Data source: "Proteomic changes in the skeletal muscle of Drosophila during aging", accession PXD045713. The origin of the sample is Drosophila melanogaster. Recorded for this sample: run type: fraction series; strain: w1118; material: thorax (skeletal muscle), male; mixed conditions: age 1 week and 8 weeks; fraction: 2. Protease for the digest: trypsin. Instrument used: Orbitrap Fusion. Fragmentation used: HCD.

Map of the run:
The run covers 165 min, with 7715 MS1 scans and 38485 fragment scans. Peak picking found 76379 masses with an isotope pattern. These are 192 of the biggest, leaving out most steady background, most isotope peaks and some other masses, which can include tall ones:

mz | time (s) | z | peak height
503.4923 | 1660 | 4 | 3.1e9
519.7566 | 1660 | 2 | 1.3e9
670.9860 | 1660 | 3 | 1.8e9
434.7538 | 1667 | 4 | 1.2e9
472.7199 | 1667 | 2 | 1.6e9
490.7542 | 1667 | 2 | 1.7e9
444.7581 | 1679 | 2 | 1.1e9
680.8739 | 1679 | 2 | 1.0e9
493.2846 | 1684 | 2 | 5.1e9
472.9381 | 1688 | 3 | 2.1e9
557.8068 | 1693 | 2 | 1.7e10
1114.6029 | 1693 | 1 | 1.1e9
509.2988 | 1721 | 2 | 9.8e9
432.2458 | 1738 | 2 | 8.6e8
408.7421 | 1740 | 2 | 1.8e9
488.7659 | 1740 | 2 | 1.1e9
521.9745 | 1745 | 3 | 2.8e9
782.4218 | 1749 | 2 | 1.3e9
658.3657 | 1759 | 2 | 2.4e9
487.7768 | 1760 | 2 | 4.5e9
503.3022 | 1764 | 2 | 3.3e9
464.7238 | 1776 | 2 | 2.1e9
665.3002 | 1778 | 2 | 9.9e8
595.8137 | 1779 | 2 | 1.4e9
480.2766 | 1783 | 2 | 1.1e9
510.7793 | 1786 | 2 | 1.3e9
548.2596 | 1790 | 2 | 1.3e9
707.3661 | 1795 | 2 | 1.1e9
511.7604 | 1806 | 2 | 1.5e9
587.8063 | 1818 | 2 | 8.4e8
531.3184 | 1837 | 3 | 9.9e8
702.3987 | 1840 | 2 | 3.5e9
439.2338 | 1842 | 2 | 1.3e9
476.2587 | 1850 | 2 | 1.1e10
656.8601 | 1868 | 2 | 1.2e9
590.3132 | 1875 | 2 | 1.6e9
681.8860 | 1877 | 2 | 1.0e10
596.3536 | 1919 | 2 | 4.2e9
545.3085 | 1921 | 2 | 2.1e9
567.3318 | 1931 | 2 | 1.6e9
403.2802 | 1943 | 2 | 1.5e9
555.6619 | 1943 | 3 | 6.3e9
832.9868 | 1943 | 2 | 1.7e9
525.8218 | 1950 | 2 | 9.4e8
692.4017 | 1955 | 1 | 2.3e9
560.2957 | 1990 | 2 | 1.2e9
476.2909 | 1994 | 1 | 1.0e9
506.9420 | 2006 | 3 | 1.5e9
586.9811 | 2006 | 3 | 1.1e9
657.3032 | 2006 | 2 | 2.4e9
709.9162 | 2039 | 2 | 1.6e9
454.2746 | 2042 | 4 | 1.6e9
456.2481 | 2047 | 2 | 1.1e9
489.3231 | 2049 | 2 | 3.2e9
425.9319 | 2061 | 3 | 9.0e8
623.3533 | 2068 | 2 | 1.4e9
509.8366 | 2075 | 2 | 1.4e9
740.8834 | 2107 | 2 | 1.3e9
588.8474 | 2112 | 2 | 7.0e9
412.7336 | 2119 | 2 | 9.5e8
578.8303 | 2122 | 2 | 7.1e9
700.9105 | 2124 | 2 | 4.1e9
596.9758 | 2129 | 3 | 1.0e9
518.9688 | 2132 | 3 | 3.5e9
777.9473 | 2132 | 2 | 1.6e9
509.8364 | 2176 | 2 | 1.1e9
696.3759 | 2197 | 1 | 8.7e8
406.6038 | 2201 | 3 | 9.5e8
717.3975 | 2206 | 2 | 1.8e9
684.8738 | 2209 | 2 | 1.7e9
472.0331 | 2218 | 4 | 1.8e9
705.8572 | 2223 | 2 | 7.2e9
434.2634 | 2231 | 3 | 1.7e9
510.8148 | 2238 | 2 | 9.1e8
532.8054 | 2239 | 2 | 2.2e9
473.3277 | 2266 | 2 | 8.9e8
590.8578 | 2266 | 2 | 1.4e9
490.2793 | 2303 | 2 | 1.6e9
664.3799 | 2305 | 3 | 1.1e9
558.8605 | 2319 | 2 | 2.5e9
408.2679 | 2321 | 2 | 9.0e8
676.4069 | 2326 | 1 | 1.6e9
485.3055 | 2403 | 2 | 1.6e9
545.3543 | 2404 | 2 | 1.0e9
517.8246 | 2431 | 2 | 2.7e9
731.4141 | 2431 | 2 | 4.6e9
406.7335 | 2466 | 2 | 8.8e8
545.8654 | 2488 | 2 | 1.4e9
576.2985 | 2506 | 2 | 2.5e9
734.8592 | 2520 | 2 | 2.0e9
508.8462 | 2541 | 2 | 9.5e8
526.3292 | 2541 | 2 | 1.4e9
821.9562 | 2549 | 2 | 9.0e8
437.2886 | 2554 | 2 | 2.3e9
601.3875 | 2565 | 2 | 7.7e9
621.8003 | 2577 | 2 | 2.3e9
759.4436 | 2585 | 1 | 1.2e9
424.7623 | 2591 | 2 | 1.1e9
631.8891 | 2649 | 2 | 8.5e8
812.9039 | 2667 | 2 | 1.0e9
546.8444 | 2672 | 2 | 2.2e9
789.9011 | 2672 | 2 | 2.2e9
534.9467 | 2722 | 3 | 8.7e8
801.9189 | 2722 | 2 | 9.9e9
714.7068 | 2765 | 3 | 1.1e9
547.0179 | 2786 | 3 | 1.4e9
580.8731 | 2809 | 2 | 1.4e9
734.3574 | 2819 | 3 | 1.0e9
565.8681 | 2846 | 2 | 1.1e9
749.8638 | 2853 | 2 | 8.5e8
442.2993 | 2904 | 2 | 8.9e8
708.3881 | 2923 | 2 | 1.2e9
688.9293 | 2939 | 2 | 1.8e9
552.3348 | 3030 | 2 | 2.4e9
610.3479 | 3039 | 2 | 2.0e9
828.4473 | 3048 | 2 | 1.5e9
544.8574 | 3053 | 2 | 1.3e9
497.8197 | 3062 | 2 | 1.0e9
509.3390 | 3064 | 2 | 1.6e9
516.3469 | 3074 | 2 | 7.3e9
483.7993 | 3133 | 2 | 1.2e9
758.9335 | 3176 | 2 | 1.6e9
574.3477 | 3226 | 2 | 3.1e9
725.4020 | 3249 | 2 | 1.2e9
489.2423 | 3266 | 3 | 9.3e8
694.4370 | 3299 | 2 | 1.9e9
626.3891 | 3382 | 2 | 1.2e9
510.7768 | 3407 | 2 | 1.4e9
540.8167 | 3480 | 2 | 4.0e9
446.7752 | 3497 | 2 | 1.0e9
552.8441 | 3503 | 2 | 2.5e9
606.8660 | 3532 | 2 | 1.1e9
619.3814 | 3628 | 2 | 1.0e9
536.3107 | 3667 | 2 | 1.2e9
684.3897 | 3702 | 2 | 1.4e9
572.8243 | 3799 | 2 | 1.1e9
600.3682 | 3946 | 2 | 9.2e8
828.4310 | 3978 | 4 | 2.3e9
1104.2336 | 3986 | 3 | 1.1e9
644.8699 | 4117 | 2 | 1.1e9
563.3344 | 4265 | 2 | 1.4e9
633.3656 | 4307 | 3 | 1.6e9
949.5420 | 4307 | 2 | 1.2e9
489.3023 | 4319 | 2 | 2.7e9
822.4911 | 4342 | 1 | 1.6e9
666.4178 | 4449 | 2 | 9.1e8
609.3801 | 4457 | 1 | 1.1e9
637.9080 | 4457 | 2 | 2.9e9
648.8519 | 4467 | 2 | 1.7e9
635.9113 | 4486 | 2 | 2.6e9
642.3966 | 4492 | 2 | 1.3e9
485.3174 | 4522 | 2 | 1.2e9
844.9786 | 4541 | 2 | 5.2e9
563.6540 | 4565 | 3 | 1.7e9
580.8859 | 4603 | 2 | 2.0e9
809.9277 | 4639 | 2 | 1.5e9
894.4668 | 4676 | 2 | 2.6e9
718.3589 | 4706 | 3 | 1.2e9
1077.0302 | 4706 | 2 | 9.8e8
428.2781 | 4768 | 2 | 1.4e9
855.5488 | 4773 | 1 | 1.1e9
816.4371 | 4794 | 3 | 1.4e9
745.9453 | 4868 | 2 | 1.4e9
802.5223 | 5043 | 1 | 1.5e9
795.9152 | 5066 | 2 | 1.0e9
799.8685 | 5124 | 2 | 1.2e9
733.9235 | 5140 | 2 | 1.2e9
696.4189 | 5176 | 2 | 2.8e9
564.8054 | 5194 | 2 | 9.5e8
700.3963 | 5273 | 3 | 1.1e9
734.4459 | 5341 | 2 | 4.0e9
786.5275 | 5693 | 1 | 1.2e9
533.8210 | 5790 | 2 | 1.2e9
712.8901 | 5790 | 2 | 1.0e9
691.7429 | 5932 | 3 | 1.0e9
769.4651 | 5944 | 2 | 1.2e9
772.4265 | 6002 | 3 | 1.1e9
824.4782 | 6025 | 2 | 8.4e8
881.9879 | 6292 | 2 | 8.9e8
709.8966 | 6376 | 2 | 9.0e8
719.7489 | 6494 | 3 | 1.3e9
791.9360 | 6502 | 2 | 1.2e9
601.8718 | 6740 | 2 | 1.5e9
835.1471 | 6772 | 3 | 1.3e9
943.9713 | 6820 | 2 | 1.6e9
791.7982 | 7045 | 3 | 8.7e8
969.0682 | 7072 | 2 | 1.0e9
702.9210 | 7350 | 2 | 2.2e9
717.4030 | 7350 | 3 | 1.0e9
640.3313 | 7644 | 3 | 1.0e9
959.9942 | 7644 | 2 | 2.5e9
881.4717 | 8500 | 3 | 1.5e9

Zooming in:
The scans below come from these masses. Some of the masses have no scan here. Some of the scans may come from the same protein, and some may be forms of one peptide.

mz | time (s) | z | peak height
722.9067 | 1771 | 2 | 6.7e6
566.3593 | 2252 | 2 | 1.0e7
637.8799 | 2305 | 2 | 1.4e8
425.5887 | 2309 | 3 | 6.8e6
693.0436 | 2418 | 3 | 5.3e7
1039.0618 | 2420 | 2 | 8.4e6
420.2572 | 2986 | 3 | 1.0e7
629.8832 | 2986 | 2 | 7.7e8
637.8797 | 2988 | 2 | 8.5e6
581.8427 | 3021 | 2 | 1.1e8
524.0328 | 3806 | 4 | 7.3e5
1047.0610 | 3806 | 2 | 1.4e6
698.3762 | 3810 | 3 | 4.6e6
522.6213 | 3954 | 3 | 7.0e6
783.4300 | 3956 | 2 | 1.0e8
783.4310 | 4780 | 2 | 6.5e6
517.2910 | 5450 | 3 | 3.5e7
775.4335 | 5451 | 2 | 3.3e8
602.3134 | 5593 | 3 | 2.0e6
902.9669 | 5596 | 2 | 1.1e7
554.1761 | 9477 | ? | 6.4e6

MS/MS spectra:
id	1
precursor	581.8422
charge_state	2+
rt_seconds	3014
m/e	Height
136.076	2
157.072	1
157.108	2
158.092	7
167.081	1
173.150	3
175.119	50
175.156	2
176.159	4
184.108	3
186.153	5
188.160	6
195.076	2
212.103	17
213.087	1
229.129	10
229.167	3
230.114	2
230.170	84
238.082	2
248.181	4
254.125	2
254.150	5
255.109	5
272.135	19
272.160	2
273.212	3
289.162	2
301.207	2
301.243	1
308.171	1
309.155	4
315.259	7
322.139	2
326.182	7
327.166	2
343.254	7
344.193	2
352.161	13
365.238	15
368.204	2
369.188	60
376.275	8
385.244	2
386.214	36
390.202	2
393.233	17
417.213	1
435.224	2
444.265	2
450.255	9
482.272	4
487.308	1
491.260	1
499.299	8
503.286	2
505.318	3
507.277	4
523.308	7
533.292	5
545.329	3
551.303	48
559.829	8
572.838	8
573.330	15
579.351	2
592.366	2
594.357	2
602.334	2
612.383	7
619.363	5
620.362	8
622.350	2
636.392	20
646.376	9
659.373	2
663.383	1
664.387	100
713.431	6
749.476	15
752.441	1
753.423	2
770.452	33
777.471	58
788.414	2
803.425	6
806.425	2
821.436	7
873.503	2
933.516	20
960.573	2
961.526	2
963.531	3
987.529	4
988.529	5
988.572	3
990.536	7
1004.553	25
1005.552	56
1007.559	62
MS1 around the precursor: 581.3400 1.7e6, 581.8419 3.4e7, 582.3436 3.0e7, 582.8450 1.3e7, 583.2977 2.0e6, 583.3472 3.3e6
Fragment matches:
175.119	y1
289.162	y2
386.214	y3
499.299	y4
612.383	y5
713.431	y6
770.452	y7
393.233	b1
450.255	b2
551.303	b3
664.387	b4
777.471	b5
988.572	b7
157.108	y1-H2O
158.092	y1-NH3
272.135	y2-NH3
368.204	y3-H2O
369.188	y3-NH3
482.272	y4-NH3
752.441	y7-H2O
753.423	y7-NH3
533.292	b3-H2O
646.376	b4-H2O
365.238	a1
523.308	a3
636.392	a4
749.476	a5
960.573	a7
572.838	parent-H2O²⁺
573.330	parent-NH3²⁺
184.108	int. PN-CO
212.103	int. PN
254.150	int. GTL-H2O
272.160	int. GTL
385.244	int. GTLI
136.076	immonium Y
230.170	intact tag
Peptide candidates:
* (tmt)-YGTLIPNR - almost certain
From: Protein boule (bol, Q24207)

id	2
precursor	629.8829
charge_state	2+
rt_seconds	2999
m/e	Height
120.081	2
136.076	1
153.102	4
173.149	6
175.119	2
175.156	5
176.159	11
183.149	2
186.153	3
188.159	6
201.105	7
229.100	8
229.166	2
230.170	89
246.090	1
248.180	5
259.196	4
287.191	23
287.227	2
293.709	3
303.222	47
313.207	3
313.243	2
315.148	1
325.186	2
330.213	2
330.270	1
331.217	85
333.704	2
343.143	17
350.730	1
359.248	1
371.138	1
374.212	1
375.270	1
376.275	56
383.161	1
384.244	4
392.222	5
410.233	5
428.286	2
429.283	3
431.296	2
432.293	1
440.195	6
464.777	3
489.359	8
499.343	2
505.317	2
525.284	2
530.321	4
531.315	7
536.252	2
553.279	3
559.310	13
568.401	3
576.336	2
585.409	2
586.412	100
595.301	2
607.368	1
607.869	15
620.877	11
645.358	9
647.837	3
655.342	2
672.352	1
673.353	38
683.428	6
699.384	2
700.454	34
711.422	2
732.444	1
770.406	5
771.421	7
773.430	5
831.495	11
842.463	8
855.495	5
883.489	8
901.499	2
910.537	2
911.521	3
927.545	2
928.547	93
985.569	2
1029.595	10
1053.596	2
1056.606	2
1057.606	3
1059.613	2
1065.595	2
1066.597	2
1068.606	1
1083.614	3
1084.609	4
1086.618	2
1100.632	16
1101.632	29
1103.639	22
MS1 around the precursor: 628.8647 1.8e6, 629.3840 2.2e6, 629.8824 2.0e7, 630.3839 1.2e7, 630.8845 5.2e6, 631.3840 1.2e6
Fragment matches:
376.275	y1
489.359	y2
586.412	y3
700.454	y4
350.730	y4²⁺
831.495	y5
928.547	y6
464.777	y6²⁺
331.217	b1
559.310	b3
673.353	b4
770.406	b5
883.489	b6
359.248	y1-NH3
568.401	y3-H2O
683.428	y4-NH3
911.521	y6-NH3
655.342	b4-H2O
303.222	a1
531.315	a3
645.358	a4
855.495	a6
620.877	parent-H2O²⁺
201.105	int. PM-CO
229.100	int. PM
246.090	int. MN
325.186	int. NPI
343.143	int. PMN
440.195	int. PMNP
553.279	int. PMNPI
230.170	intact tag
Peptide candidates:
* (tmt)-TPMNPIK(tmt) - almost certain
From: Inorganic pyrophosphatase (Nurf-38, O77460)

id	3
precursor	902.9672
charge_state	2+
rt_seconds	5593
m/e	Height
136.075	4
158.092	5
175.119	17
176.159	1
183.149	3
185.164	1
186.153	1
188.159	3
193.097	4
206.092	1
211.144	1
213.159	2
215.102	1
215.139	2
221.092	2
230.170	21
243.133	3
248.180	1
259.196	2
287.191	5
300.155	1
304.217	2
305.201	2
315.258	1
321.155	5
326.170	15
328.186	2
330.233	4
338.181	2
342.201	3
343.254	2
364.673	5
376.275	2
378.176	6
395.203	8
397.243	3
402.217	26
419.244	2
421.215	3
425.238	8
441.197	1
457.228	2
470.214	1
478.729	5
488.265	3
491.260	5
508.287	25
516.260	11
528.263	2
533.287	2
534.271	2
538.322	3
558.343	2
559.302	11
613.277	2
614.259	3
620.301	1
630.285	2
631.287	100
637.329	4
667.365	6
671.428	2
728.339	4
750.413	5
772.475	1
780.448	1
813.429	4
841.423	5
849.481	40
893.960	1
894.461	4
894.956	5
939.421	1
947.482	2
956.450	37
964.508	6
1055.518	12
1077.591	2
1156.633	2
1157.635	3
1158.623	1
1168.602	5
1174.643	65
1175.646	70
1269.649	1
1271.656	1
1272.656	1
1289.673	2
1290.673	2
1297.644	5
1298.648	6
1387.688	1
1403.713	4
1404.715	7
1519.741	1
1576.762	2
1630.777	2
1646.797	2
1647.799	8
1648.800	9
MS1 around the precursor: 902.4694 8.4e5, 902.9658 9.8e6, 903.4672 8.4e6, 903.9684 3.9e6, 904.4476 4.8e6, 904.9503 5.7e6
Fragment matches:
175.119	y1
338.181	y2
395.203	y3
508.287	y4
637.329	y5
750.413	y6
849.481	y7
964.508	y8
1077.591	y9
1174.643	y10
1289.673	y11
1403.713	y12
287.191	b1
402.217	b2
516.260	b3
631.287	b4
728.339	b5
841.423	b6
956.450	b7
1055.518	b8
1168.602	b9
1297.644	b10
158.092	y1-NH3
321.155	y2-NH3
378.176	y3-NH3
491.260	y4-NH3
620.301	y5-NH3
947.482	y8-NH3
1156.633	y10-H2O
1271.656	y11-H2O
613.277	b4-H2O
614.259	b4-NH3
939.421	b7-NH3
259.196	a1
488.265	a3
813.429	a6
1269.649	a10
893.960	parent-H2O²⁺
894.461	parent-NH3²⁺
183.149	int. PI-CO
185.164	int. VI-CO
193.097	int. GY-CO
211.144	int. PI
213.159	int. VI
215.102	int. DV
215.139	int. IE-CO
221.092	int. GY
243.133	int. IE
300.155	int. EIG
326.170	int. DPI
328.186	int. IDV
342.201	int. VIE
425.238	int. PIDV
441.197	int. DPID
457.228	int. DVIE
538.322	int. PIDVI
667.365	int. PIDVIE
136.075	immonium Y
230.170	intact tag
894.956	parent-NH3²⁺+i
1157.635	y10-H2O+i
1175.646	y10+i
1272.656	y11-H2O+i
1290.673	y11+i
1298.648	b10+i
1404.715	y12+i
Peptide candidates:
* (tmt)-GDNDPIDVIEIGYR - almost certain
From: Inorganic pyrophosphatase (Nurf-38, O77460)

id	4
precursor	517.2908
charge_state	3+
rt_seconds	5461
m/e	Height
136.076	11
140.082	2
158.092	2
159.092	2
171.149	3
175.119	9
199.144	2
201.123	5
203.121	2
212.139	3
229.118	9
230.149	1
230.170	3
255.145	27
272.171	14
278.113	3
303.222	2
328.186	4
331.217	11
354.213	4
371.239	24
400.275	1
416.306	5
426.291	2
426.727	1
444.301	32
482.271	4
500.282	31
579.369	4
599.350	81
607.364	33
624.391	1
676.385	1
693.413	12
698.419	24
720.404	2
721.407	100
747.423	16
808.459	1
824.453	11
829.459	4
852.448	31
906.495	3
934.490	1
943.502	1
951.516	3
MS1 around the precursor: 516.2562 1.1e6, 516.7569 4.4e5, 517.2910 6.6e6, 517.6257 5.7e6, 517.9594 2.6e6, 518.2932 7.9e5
Fragment matches:
175.119	y1
272.171	y2
371.239	y3
500.282	y4
599.350	y5
698.419	y6
829.459	y7
943.502	y8
331.217	b1
444.301	b2
607.364	b3
721.407	b4
852.448	b5
951.516	b6
158.092	y1-NH3
255.145	y2-NH3
354.213	y3-NH3
482.271	y4-H2O
426.291	b2-H2O
934.490	b6-NH3
303.222	a1
416.306	a2
579.369	a3
693.413	a4
824.453	a5
171.149	int. VV-CO
199.144	int. VV
201.123	int. VE-CO
229.118	int. VE
278.113	int. YN
328.186	int. VVE
136.076	immonium Y
230.170	intact tag
Peptide candidates:
* (tmt)-TIYNMVVEVPR - almost certain
From: Inorganic pyrophosphatase (Nurf-38, O77460)

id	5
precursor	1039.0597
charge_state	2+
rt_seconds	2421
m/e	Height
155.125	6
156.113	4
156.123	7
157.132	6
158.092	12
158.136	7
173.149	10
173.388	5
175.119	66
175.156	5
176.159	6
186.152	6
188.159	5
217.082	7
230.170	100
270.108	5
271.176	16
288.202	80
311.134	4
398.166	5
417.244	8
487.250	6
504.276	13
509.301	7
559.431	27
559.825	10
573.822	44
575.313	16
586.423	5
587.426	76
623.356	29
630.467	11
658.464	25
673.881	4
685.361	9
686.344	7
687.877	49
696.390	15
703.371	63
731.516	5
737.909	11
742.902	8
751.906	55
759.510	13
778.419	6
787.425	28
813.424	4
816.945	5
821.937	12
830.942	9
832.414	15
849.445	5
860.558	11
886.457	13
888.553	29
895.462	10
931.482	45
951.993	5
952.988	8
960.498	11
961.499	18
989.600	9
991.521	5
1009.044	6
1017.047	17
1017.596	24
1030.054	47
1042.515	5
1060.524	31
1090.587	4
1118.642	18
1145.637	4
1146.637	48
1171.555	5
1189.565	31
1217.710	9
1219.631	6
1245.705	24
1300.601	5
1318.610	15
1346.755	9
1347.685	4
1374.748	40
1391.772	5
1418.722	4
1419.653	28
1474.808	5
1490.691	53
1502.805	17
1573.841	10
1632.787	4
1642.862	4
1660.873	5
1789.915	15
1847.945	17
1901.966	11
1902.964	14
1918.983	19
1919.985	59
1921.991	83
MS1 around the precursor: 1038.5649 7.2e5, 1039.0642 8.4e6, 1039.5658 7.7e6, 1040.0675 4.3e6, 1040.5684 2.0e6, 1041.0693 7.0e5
Fragment matches:
175.119	y1
288.202	y2
417.244	y3
504.276	y4
575.313	y5
703.371	y6
832.414	y7
931.482	y8
1060.524	y9
1189.565	y10
1318.610	y11
1419.653	y12
1490.691	y13
587.426	b1
658.464	b2
759.510	b3
888.553	b4
1017.596	b5
1146.637	b6
1245.705	b7
623.356	b7²⁺
1374.748	b8
687.877	b8²⁺
1502.805	b9
751.906	b9²⁺
1573.841	b10
787.425	b10²⁺
1660.873	b11
830.942	b11²⁺
1789.915	b12
895.462	b12²⁺
158.092	y1-NH3
271.176	y2-NH3
487.250	y4-NH3
685.361	y6-H2O
686.344	y6-NH3
1042.515	y9-H2O
1171.555	y10-H2O
1300.601	y11-H2O
742.902	b9-H2O²⁺
778.419	b10-H2O²⁺
1642.862	b11-H2O
821.937	b11-H2O²⁺
886.457	b12-H2O²⁺
559.431	a1
630.467	a2
731.516	a3
860.558	a4
989.600	a5
1118.642	a6
1217.710	a7
1346.755	a8
1474.808	a9
1030.054	parent-H2O²⁺
217.082	int. SE
230.170	intact tag
Peptide candidates:
* (tmt)-K(tmt)ATEEEVEQASELR - almost certain
From: Hsc70-interacting protein 2 (HIP-R, Q86DS1)

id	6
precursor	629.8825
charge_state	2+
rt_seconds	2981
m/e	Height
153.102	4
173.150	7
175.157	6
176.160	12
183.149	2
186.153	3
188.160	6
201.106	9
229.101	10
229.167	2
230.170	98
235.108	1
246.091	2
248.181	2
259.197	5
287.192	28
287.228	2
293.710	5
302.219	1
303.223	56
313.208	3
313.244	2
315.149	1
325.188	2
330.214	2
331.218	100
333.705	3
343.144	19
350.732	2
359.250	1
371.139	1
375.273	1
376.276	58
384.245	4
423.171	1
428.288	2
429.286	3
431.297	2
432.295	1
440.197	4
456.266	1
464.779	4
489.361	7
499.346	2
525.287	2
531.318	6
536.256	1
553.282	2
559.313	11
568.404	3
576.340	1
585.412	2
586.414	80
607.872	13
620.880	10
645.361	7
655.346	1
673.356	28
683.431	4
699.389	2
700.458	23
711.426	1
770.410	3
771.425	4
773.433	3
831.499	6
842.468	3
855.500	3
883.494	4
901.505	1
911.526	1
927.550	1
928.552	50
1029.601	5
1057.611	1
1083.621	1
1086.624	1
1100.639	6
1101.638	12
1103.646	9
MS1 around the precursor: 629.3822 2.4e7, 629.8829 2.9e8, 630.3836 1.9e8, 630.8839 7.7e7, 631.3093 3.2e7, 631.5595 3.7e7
Same precursor as scan 2 and at about the same time. Shared peaks include that scan's y1, y2, y3, y4, y4²⁺, y5, y6 and y6²⁺.
Fragment matches:
376.276	y1
489.361	y2
586.414	y3
700.458	y4
350.732	y4²⁺
831.499	y5
928.552	y6
464.779	y6²⁺
331.218	b1
559.313	b3
673.356	b4
770.410	b5
883.494	b6
359.250	y1-NH3
568.404	y3-H2O
683.431	y4-NH3
911.526	y6-NH3
456.266	y6-NH3²⁺
655.346	b4-H2O
303.223	a1
531.318	a3
645.361	a4
855.500	a6
620.880	parent-H2O²⁺
201.106	int. PM-CO
229.101	int. PM
246.091	int. MN
325.188	int. NPI
343.144	int. PMN
440.197	int. PMNP
553.282	int. PMNPI
230.170	intact tag
Peptide candidates:
* (tmt)-TPMNPIK(tmt) - almost certain
From: Inorganic pyrophosphatase (Nurf-38, O77460)

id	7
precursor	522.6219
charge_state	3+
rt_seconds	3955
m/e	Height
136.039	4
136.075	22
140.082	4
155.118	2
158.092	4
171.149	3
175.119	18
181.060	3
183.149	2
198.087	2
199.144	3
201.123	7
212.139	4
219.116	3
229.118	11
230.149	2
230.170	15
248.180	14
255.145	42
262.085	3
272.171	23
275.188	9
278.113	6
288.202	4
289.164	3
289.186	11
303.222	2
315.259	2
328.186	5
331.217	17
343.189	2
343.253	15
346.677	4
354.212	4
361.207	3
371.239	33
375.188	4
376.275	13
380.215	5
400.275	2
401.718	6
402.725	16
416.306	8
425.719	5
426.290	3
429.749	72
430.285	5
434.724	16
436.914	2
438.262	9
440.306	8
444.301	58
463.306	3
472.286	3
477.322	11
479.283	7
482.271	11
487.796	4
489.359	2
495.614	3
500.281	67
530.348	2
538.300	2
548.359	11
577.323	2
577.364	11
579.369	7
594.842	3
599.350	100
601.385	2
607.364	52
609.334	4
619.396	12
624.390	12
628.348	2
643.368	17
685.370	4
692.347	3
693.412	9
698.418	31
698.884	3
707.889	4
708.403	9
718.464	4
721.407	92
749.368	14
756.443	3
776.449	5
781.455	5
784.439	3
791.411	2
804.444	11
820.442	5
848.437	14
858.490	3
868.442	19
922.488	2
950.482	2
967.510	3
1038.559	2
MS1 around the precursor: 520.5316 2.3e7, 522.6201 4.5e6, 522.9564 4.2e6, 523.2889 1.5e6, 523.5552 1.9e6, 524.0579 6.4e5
Compared with scan 4, this peptide measures about 15.99 Da heavier. The peaks in common include that scan's b3, b4, y1, y2, y3, y4, y5 and y6. Moved by the same mass: that scan's b5 to 868.442, b6 to 967.510.
Fragment matches:
175.119	y1
272.171	y2
371.239	y3
500.281	y4
599.350	y5
698.418	y6
331.217	b1
444.301	b2
607.364	b3
721.407	b4
868.442	b5
967.510	b6
158.092	y1-NH3
255.145	y2-NH3
354.212	y3-NH3
482.271	y4-H2O
781.455	y7-CH4SO
426.290	b2-H2O
804.444	b5-CH4SO
950.482	b6-NH3
303.222	a1
416.306	a2
579.369	a3
693.412	a4
171.149	int. VV-CO
199.144	int. VV
201.123	int. VE-CO
229.118	int. VE
262.085	int. NM(ox)
278.113	int. YN
328.186	int. VVE
136.075	immonium Y
230.170	intact tag
Peptide candidates:
* (tmt)-TIYNM(ox)VVEVPR - almost certain
From: Inorganic pyrophosphatase (Nurf-38, O77460)

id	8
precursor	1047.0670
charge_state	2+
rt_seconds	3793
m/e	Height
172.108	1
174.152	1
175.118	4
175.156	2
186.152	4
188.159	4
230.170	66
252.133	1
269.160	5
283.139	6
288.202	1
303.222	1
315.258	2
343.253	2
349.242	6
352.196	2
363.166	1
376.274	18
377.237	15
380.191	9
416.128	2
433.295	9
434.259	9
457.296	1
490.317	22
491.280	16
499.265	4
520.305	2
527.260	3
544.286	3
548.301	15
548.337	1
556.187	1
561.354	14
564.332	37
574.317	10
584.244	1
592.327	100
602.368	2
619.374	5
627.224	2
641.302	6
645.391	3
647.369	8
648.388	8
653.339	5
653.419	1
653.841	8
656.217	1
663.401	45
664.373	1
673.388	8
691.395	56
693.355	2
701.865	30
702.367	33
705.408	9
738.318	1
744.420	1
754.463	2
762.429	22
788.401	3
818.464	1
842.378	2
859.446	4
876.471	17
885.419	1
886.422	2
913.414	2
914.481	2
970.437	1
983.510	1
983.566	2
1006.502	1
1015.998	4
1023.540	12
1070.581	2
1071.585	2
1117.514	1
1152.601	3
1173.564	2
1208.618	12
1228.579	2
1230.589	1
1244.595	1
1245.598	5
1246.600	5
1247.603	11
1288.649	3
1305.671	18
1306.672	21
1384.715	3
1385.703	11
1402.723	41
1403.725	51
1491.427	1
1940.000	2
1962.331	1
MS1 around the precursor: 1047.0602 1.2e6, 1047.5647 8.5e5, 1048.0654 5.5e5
Fragment matches:
376.274	y1
433.295	y2
490.317	y3
561.354	y4
648.388	y5
705.408	y6
762.429	y7
876.471	y8
1023.540	y9
1208.618	y11
1305.671	y12
653.339	y12²⁺
1402.723	y13
701.865	y13²⁺
377.237	b1
434.259	b2
491.280	b3
592.327	b4
691.395	b5
1070.581	b9
744.420	y7-H2O
859.446	y8-NH3
1288.649	y12-NH3
1384.715	y13-H2O
1385.703	y13-NH3
693.355	y13-NH3²⁺
574.317	b4-H2O
673.388	b5-H2O
349.242	a1
564.332	a4
663.401	a5
252.133	int. PPG
283.139	int. PGQ
380.191	int. PPGQ
527.260	int. PPGQF
641.302	int. PPGQFN
230.170	intact tag
702.367	y13²⁺+i
1071.585	b9+i
1306.672	y12+i
1403.725	y13+i
Peptide candidates:
* (tmt)-FGGTVPPGQFNGGSAGGK(tmt) - highly likely
From: Hsc70-interacting protein 2 (HIP-R, Q86DS1)

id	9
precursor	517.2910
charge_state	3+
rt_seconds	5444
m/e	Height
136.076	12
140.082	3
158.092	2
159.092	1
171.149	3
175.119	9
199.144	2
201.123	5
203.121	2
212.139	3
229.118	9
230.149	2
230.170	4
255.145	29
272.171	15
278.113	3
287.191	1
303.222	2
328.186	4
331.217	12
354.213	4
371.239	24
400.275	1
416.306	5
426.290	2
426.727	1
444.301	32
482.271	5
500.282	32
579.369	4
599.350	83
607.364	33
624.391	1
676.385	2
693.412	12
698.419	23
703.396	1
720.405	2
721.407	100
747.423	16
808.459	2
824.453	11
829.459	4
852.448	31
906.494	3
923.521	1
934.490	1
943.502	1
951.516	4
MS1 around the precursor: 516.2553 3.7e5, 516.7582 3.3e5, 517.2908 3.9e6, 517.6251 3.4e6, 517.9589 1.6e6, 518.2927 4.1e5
Same precursor as scan 4 and at about the same time. Recurring here: that scan's y1, y2, y3, y4, y5, y6, y7 and y8.
Fragment matches:
175.119	y1
272.171	y2
371.239	y3
500.282	y4
599.350	y5
698.419	y6
829.459	y7
943.502	y8
331.217	b1
444.301	b2
607.364	b3
721.407	b4
852.448	b5
951.516	b6
158.092	y1-NH3
255.145	y2-NH3
354.213	y3-NH3
482.271	y4-H2O
426.290	b2-H2O
703.396	b4-H2O
934.490	b6-NH3
303.222	a1
416.306	a2
579.369	a3
693.412	a4
824.453	a5
923.521	a6
171.149	int. VV-CO
199.144	int. VV
201.123	int. VE-CO
229.118	int. VE
278.113	int. YN
328.186	int. VVE
136.076	immonium Y
230.170	intact tag
Peptide candidates:
* (tmt)-TIYNMVVEVPR - almost certain
From: Inorganic pyrophosphatase (Nurf-38, O77460)

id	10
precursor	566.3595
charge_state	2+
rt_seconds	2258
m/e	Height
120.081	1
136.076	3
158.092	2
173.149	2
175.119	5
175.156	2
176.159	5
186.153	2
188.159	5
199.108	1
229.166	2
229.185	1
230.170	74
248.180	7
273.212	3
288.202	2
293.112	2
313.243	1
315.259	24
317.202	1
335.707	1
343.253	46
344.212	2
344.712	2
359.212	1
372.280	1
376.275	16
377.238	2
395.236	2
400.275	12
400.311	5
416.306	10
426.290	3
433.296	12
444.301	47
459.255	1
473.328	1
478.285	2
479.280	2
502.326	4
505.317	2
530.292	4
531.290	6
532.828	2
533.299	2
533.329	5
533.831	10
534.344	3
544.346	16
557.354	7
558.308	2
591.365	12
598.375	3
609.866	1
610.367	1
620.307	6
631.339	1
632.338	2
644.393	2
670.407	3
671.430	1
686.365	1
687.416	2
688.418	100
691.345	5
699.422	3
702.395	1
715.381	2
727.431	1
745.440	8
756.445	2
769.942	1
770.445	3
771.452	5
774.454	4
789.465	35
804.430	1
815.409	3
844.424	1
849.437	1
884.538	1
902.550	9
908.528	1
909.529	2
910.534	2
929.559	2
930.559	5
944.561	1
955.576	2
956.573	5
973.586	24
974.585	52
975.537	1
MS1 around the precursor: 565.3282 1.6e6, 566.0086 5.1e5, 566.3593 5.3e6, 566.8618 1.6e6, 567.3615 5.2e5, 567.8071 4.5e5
Fragment matches:
376.275	y1
433.296	y2
534.344	y3
591.365	y4
688.418	y5
344.712	y5²⁺
789.465	y6
395.236	y6²⁺
343.253	b1
444.301	b2
598.375	b4
699.422	b5
756.445	b6
670.407	y5-H2O
335.707	y5-H2O²⁺
771.452	y6-H2O
426.290	b2-H2O
315.259	a1
416.306	a2
671.430	a5
557.354	parent-H2O²⁺
199.108	int. TP
230.170	intact tag
Peptide candidates:
* (tmt)-LTPGTGK(tmt) - highly likely
From: Ribosome quality control complex subunit NEMF homolog (Clbn, Q9VBX1)

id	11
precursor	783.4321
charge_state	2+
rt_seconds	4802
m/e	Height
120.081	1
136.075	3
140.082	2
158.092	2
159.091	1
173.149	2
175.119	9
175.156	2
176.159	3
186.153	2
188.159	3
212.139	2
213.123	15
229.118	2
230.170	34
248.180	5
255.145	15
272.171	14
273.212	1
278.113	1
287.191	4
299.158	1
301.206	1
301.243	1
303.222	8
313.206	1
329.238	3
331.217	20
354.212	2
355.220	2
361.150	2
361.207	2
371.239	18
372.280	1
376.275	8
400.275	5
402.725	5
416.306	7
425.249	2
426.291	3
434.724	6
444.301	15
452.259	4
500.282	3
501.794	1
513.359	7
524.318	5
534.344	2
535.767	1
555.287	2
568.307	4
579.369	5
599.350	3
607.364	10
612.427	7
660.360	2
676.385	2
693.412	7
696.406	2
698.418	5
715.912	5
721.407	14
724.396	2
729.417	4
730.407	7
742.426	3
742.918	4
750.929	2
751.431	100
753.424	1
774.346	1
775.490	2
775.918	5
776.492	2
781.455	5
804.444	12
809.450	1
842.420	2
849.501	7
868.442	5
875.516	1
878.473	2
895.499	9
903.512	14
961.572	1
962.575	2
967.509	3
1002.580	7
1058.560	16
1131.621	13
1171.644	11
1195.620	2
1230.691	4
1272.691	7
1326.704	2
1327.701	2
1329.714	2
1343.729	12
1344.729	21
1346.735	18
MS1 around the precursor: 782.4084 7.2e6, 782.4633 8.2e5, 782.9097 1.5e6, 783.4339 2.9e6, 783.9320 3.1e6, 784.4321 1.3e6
Same neutral mass as scan 7, in a different charge state, but 14 min later. Recurring here: that scan's b5, b6, y1, y2, y3, y4, y5 and y6.
Fragment matches:
175.119	y1
272.171	y2
371.239	y3
500.282	y4
599.350	y5
698.418	y6
331.217	b1
444.301	b2
607.364	b3
721.407	b4
868.442	b5
967.509	b6
1195.620	b8
158.092	y1-NH3
255.145	y2-NH3
354.212	y3-NH3
781.455	y7-CH4SO
895.499	y8-CH4SO
1058.560	y9-CH4SO
1171.644	y10-CH4SO
426.291	b2-H2O
804.444	b5-CH4SO
903.512	b6-CH4SO
1002.580	b7-CH4SO
1131.621	b8-CH4SO
1230.691	b9-CH4SO
303.222	a1
416.306	a2
579.369	a3
693.412	a4
751.431	parent-CH4SO²⁺
136.075	immonium Y
230.170	intact tag
Peptide candidates:
* (tmt)-TIYNM(ox)VVEVPR - almost certain
From: Inorganic pyrophosphatase (Nurf-38, O77460)

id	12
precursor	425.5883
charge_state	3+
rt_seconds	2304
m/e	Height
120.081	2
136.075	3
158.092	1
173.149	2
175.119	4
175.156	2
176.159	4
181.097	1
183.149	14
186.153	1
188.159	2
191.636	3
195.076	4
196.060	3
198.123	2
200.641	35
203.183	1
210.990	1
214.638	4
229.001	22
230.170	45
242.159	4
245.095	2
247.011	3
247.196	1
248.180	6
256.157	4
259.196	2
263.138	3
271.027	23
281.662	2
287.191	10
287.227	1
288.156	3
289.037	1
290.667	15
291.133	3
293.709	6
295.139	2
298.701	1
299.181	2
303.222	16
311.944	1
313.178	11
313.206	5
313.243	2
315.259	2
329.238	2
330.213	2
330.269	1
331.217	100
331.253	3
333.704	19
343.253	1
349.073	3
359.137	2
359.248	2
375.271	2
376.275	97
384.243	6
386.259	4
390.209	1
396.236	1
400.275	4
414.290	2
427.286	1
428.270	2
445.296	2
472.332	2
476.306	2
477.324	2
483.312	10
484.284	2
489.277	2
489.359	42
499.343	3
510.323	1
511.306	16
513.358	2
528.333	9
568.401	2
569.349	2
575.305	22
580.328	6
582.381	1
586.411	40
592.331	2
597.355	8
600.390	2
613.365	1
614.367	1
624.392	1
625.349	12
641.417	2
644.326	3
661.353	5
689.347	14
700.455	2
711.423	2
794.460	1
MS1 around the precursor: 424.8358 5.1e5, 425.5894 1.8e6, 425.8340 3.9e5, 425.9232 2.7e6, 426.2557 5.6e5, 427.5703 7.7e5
Relative to scan 2, the neutral mass is about 15.99 Da heavier. The peaks in common include scan 2's b1, y1, y2, y3 and y4. Shifted by that mass: scan 2's b3 to 575.305, b4 to 689.347.
Fragment matches:
376.275	y1
489.359	y2
586.411	y3
293.709	y3²⁺
700.455	y4
331.217	b1
428.270	b2
575.305	b3
689.347	b4
359.248	y1-NH3
472.332	y2-NH3
568.401	y3-H2O
511.306	b3-CH4SO
625.349	b4-CH4SO
303.222	a1
400.275	a2
661.353	a4
245.095	int. PM(ox)
359.137	int. PM(ox)N
230.170	intact tag
Peptide candidates:
* (tmt)-TPM(ox)NPIK(tmt) - almost certain
From: Inorganic pyrophosphatase (Nurf-38, O77460)

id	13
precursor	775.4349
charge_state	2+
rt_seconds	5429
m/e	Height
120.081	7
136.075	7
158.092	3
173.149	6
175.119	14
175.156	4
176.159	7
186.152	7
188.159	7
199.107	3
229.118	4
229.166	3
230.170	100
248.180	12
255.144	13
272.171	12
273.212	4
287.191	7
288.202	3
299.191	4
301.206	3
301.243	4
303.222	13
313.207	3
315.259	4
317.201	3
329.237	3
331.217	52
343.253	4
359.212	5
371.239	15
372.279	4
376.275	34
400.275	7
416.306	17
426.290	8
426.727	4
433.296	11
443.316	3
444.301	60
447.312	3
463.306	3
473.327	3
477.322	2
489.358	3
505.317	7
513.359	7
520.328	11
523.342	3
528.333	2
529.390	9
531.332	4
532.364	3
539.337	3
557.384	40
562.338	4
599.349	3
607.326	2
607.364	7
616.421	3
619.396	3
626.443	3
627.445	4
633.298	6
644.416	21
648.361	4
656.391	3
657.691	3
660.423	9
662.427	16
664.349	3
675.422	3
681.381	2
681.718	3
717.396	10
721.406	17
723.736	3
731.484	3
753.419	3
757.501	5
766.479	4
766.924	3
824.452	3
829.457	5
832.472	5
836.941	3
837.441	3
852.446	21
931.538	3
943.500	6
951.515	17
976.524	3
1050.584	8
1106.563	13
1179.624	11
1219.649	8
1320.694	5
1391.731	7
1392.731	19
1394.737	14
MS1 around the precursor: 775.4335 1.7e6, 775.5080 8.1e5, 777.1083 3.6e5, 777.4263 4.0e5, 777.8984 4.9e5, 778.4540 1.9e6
Same neutral mass as scan 9, at another charge and at about the same time. Shared peaks include scan 9's b5, b6, y1, y2, y3, y5, y7 and y8.
Fragment matches:
175.119	y1
272.171	y2
371.239	y3
599.349	y5
829.457	y7
943.500	y8
1106.563	y9
1219.649	y10
331.217	b1
444.301	b2
607.364	b3
721.406	b4
852.446	b5
951.515	b6
1050.584	b7
1179.624	b8
158.092	y1-NH3
255.144	y2-NH3
426.290	b2-H2O
303.222	a1
416.306	a2
824.452	a5
766.924	parent-NH3²⁺
136.075	immonium Y
230.170	intact tag
Peptide candidates:
* (tmt)-TIYNMVVEVPR - almost certain
From: Inorganic pyrophosphatase (Nurf-38, O77460)

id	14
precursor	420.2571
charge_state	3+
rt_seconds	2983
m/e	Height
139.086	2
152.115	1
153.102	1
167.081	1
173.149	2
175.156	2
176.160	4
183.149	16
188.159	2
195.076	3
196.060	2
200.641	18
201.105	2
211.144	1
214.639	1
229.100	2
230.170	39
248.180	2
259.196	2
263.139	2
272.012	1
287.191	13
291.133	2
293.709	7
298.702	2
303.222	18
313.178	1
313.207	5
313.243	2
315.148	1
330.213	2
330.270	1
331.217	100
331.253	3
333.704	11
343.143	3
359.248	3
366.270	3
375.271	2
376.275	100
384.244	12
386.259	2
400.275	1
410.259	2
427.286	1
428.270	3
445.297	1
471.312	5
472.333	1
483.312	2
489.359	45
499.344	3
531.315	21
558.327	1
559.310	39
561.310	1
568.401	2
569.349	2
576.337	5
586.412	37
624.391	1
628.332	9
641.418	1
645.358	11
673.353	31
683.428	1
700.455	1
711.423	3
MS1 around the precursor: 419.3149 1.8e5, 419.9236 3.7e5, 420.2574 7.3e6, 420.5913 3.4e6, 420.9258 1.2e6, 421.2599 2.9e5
The same neutral mass as scan 6, in a different charge state and at about the same time. Shared peaks include that scan's b1, b3, b4, y1, y2, y3 and y4.
Fragment matches:
376.275	y1
489.359	y2
586.412	y3
293.709	y3²⁺
700.455	y4
331.217	b1
428.270	b2
559.310	b3
673.353	b4
359.248	y1-NH3
472.333	y2-NH3
568.401	y3-H2O
683.428	y4-NH3
410.259	b2-H2O
303.222	a1
400.275	a2
531.315	a3
645.358	a4
183.149	int. PI-CO
201.105	int. PM-CO
211.144	int. PI
229.100	int. PM
343.143	int. PMN
230.170	intact tag
Peptide candidates:
* (tmt)-TPMNPIK(tmt) - almost certain
From: Inorganic pyrophosphatase (Nurf-38, O77460)

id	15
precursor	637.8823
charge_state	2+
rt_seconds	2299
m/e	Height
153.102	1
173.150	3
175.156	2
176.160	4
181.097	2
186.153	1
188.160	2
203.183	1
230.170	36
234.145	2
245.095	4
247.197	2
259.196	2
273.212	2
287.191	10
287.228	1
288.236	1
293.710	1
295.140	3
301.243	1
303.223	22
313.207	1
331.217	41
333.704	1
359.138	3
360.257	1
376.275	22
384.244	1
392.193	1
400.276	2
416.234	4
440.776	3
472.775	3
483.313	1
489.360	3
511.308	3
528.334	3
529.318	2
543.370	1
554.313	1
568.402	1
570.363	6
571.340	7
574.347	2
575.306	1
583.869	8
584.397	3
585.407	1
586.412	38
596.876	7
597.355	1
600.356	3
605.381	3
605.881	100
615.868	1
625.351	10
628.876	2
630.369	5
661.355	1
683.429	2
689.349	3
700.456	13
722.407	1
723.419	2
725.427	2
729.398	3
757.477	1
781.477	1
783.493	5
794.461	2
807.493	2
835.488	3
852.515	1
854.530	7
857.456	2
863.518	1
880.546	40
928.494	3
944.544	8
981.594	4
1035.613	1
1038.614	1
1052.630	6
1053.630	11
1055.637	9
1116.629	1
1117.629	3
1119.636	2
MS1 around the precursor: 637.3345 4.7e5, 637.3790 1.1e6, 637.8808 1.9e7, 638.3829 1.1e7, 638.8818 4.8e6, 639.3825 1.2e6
Same neutral mass as scan 12, at another charge and at about the same time. Shared peaks include scan 12's b1, b3, b4, y1, y2, y3 and y4.
Fragment matches:
376.275	y1
489.360	y2
586.412	y3
700.456	y4
944.544	y6
472.775	y6²⁺
331.217	b1
575.306	b3
689.349	b4
568.402	y3-H2O
683.429	y4-NH3
783.493	y5-CH4SO
880.546	y6-CH4SO
440.776	y6-CH4SO²⁺
511.308	b3-CH4SO
625.351	b4-CH4SO
722.407	b5-CH4SO
835.488	b6-CH4SO
303.223	a1
400.276	a2
661.355	a4
605.881	parent-CH4SO²⁺
628.876	parent-H2O²⁺
359.138	int. PM(ox)N
230.170	intact tag
Peptide candidates:
* (tmt)-TPM(ox)NPIK(tmt) - almost certain
From: Inorganic pyrophosphatase (Nurf-38, O77460)

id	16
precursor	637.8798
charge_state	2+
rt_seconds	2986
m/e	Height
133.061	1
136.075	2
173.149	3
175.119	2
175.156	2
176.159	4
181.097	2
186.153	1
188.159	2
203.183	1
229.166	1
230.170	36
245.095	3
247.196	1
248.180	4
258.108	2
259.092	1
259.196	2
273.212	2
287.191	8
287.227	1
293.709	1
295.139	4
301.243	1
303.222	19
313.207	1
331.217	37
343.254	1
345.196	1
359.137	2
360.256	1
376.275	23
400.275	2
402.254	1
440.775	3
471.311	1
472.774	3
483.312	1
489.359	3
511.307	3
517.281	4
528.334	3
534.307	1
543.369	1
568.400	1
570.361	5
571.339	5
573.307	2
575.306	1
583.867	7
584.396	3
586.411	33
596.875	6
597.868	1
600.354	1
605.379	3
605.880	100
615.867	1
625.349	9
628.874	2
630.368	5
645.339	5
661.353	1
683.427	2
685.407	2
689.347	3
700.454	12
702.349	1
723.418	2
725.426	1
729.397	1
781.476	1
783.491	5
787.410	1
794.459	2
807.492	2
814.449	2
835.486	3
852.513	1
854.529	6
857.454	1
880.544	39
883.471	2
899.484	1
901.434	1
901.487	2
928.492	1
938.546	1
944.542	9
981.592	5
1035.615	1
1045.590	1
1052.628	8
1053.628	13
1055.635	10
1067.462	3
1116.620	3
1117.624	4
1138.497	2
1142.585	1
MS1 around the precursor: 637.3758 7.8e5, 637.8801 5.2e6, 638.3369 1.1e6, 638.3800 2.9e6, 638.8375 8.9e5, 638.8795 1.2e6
The same neutral mass as scan 12, in a different charge state, but 11 min later. Recurring here: that scan's b1, b3, b4, y1, y2, y3 and y4.
Fragment matches:
376.275	y1
489.359	y2
586.411	y3
700.454	y4
944.542	y6
472.774	y6²⁺
331.217	b1
575.306	b3
689.347	b4
899.484	b6
568.400	y3-H2O
683.427	y4-NH3
783.491	y5-CH4SO
880.544	y6-CH4SO
440.775	y6-CH4SO²⁺
511.307	b3-CH4SO
625.349	b4-CH4SO
835.486	b6-CH4SO
303.222	a1
400.275	a2
661.353	a4
605.880	parent-CH4SO²⁺
628.874	parent-H2O²⁺
359.137	int. PM(ox)N
230.170	intact tag
Peptide candidates:
* (tmt)-TPM(ox)NPIK(tmt) - almost certain
From: Inorganic pyrophosphatase (Nurf-38, O77460)

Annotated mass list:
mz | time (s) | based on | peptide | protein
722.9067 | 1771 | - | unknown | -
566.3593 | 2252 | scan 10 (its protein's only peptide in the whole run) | (tmt)-LTPGTGK(tmt) | Clbn (rests on one peptide)
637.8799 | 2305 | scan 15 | (tmt)-TPM(ox)NPIK(tmt) | Nurf-38
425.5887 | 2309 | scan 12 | (tmt)-TPM(ox)NPIK(tmt) | Nurf-38
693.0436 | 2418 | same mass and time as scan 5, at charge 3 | (tmt)-K(tmt)ATEEEVEQASELR | HIP-R
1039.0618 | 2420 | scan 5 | (tmt)-K(tmt)ATEEEVEQASELR | HIP-R
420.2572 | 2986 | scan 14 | (tmt)-TPMNPIK(tmt) | Nurf-38
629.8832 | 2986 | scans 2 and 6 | (tmt)-TPMNPIK(tmt) | Nurf-38
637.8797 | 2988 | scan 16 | (tmt)-TPM(ox)NPIK(tmt) | Nurf-38
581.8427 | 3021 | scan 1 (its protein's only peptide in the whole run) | (tmt)-YGTLIPNR | bol (rests on one peptide)
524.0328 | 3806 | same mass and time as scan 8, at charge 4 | (tmt)-FGGTVPPGQFNGGSAGGK(tmt) | HIP-R
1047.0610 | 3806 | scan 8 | (tmt)-FGGTVPPGQFNGGSAGGK(tmt) | HIP-R
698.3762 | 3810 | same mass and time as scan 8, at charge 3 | (tmt)-FGGTVPPGQFNGGSAGGK(tmt) | HIP-R
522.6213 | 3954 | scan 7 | (tmt)-TIYNM(ox)VVEVPR | Nurf-38
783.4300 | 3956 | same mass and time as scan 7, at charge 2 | (tmt)-TIYNM(ox)VVEVPR | Nurf-38
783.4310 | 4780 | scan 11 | (tmt)-TIYNM(ox)VVEVPR | Nurf-38
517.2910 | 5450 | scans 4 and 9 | (tmt)-TIYNMVVEVPR | Nurf-38
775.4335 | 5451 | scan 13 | (tmt)-TIYNMVVEVPR | Nurf-38
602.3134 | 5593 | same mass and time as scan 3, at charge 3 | (tmt)-GDNDPIDVIEIGYR | Nurf-38
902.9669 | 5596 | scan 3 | (tmt)-GDNDPIDVIEIGYR | Nurf-38
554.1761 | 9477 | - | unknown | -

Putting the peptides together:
- Scans 2, 3, 4, 6, 7, 9, 11, 12, 13, 14, 15 and 16: 3 peptides of Inorganic pyrophosphatase (Nurf-38, O77460). These scans cover residues 92-102, 114-120 and 165-178 of its 338 residues.
- Scans 5 and 8: 2 peptides of Hsc70-interacting protein 2 (HIP-R, Q86DS1). These scans cover residues 42-59 and 117-130 of its 377 residues.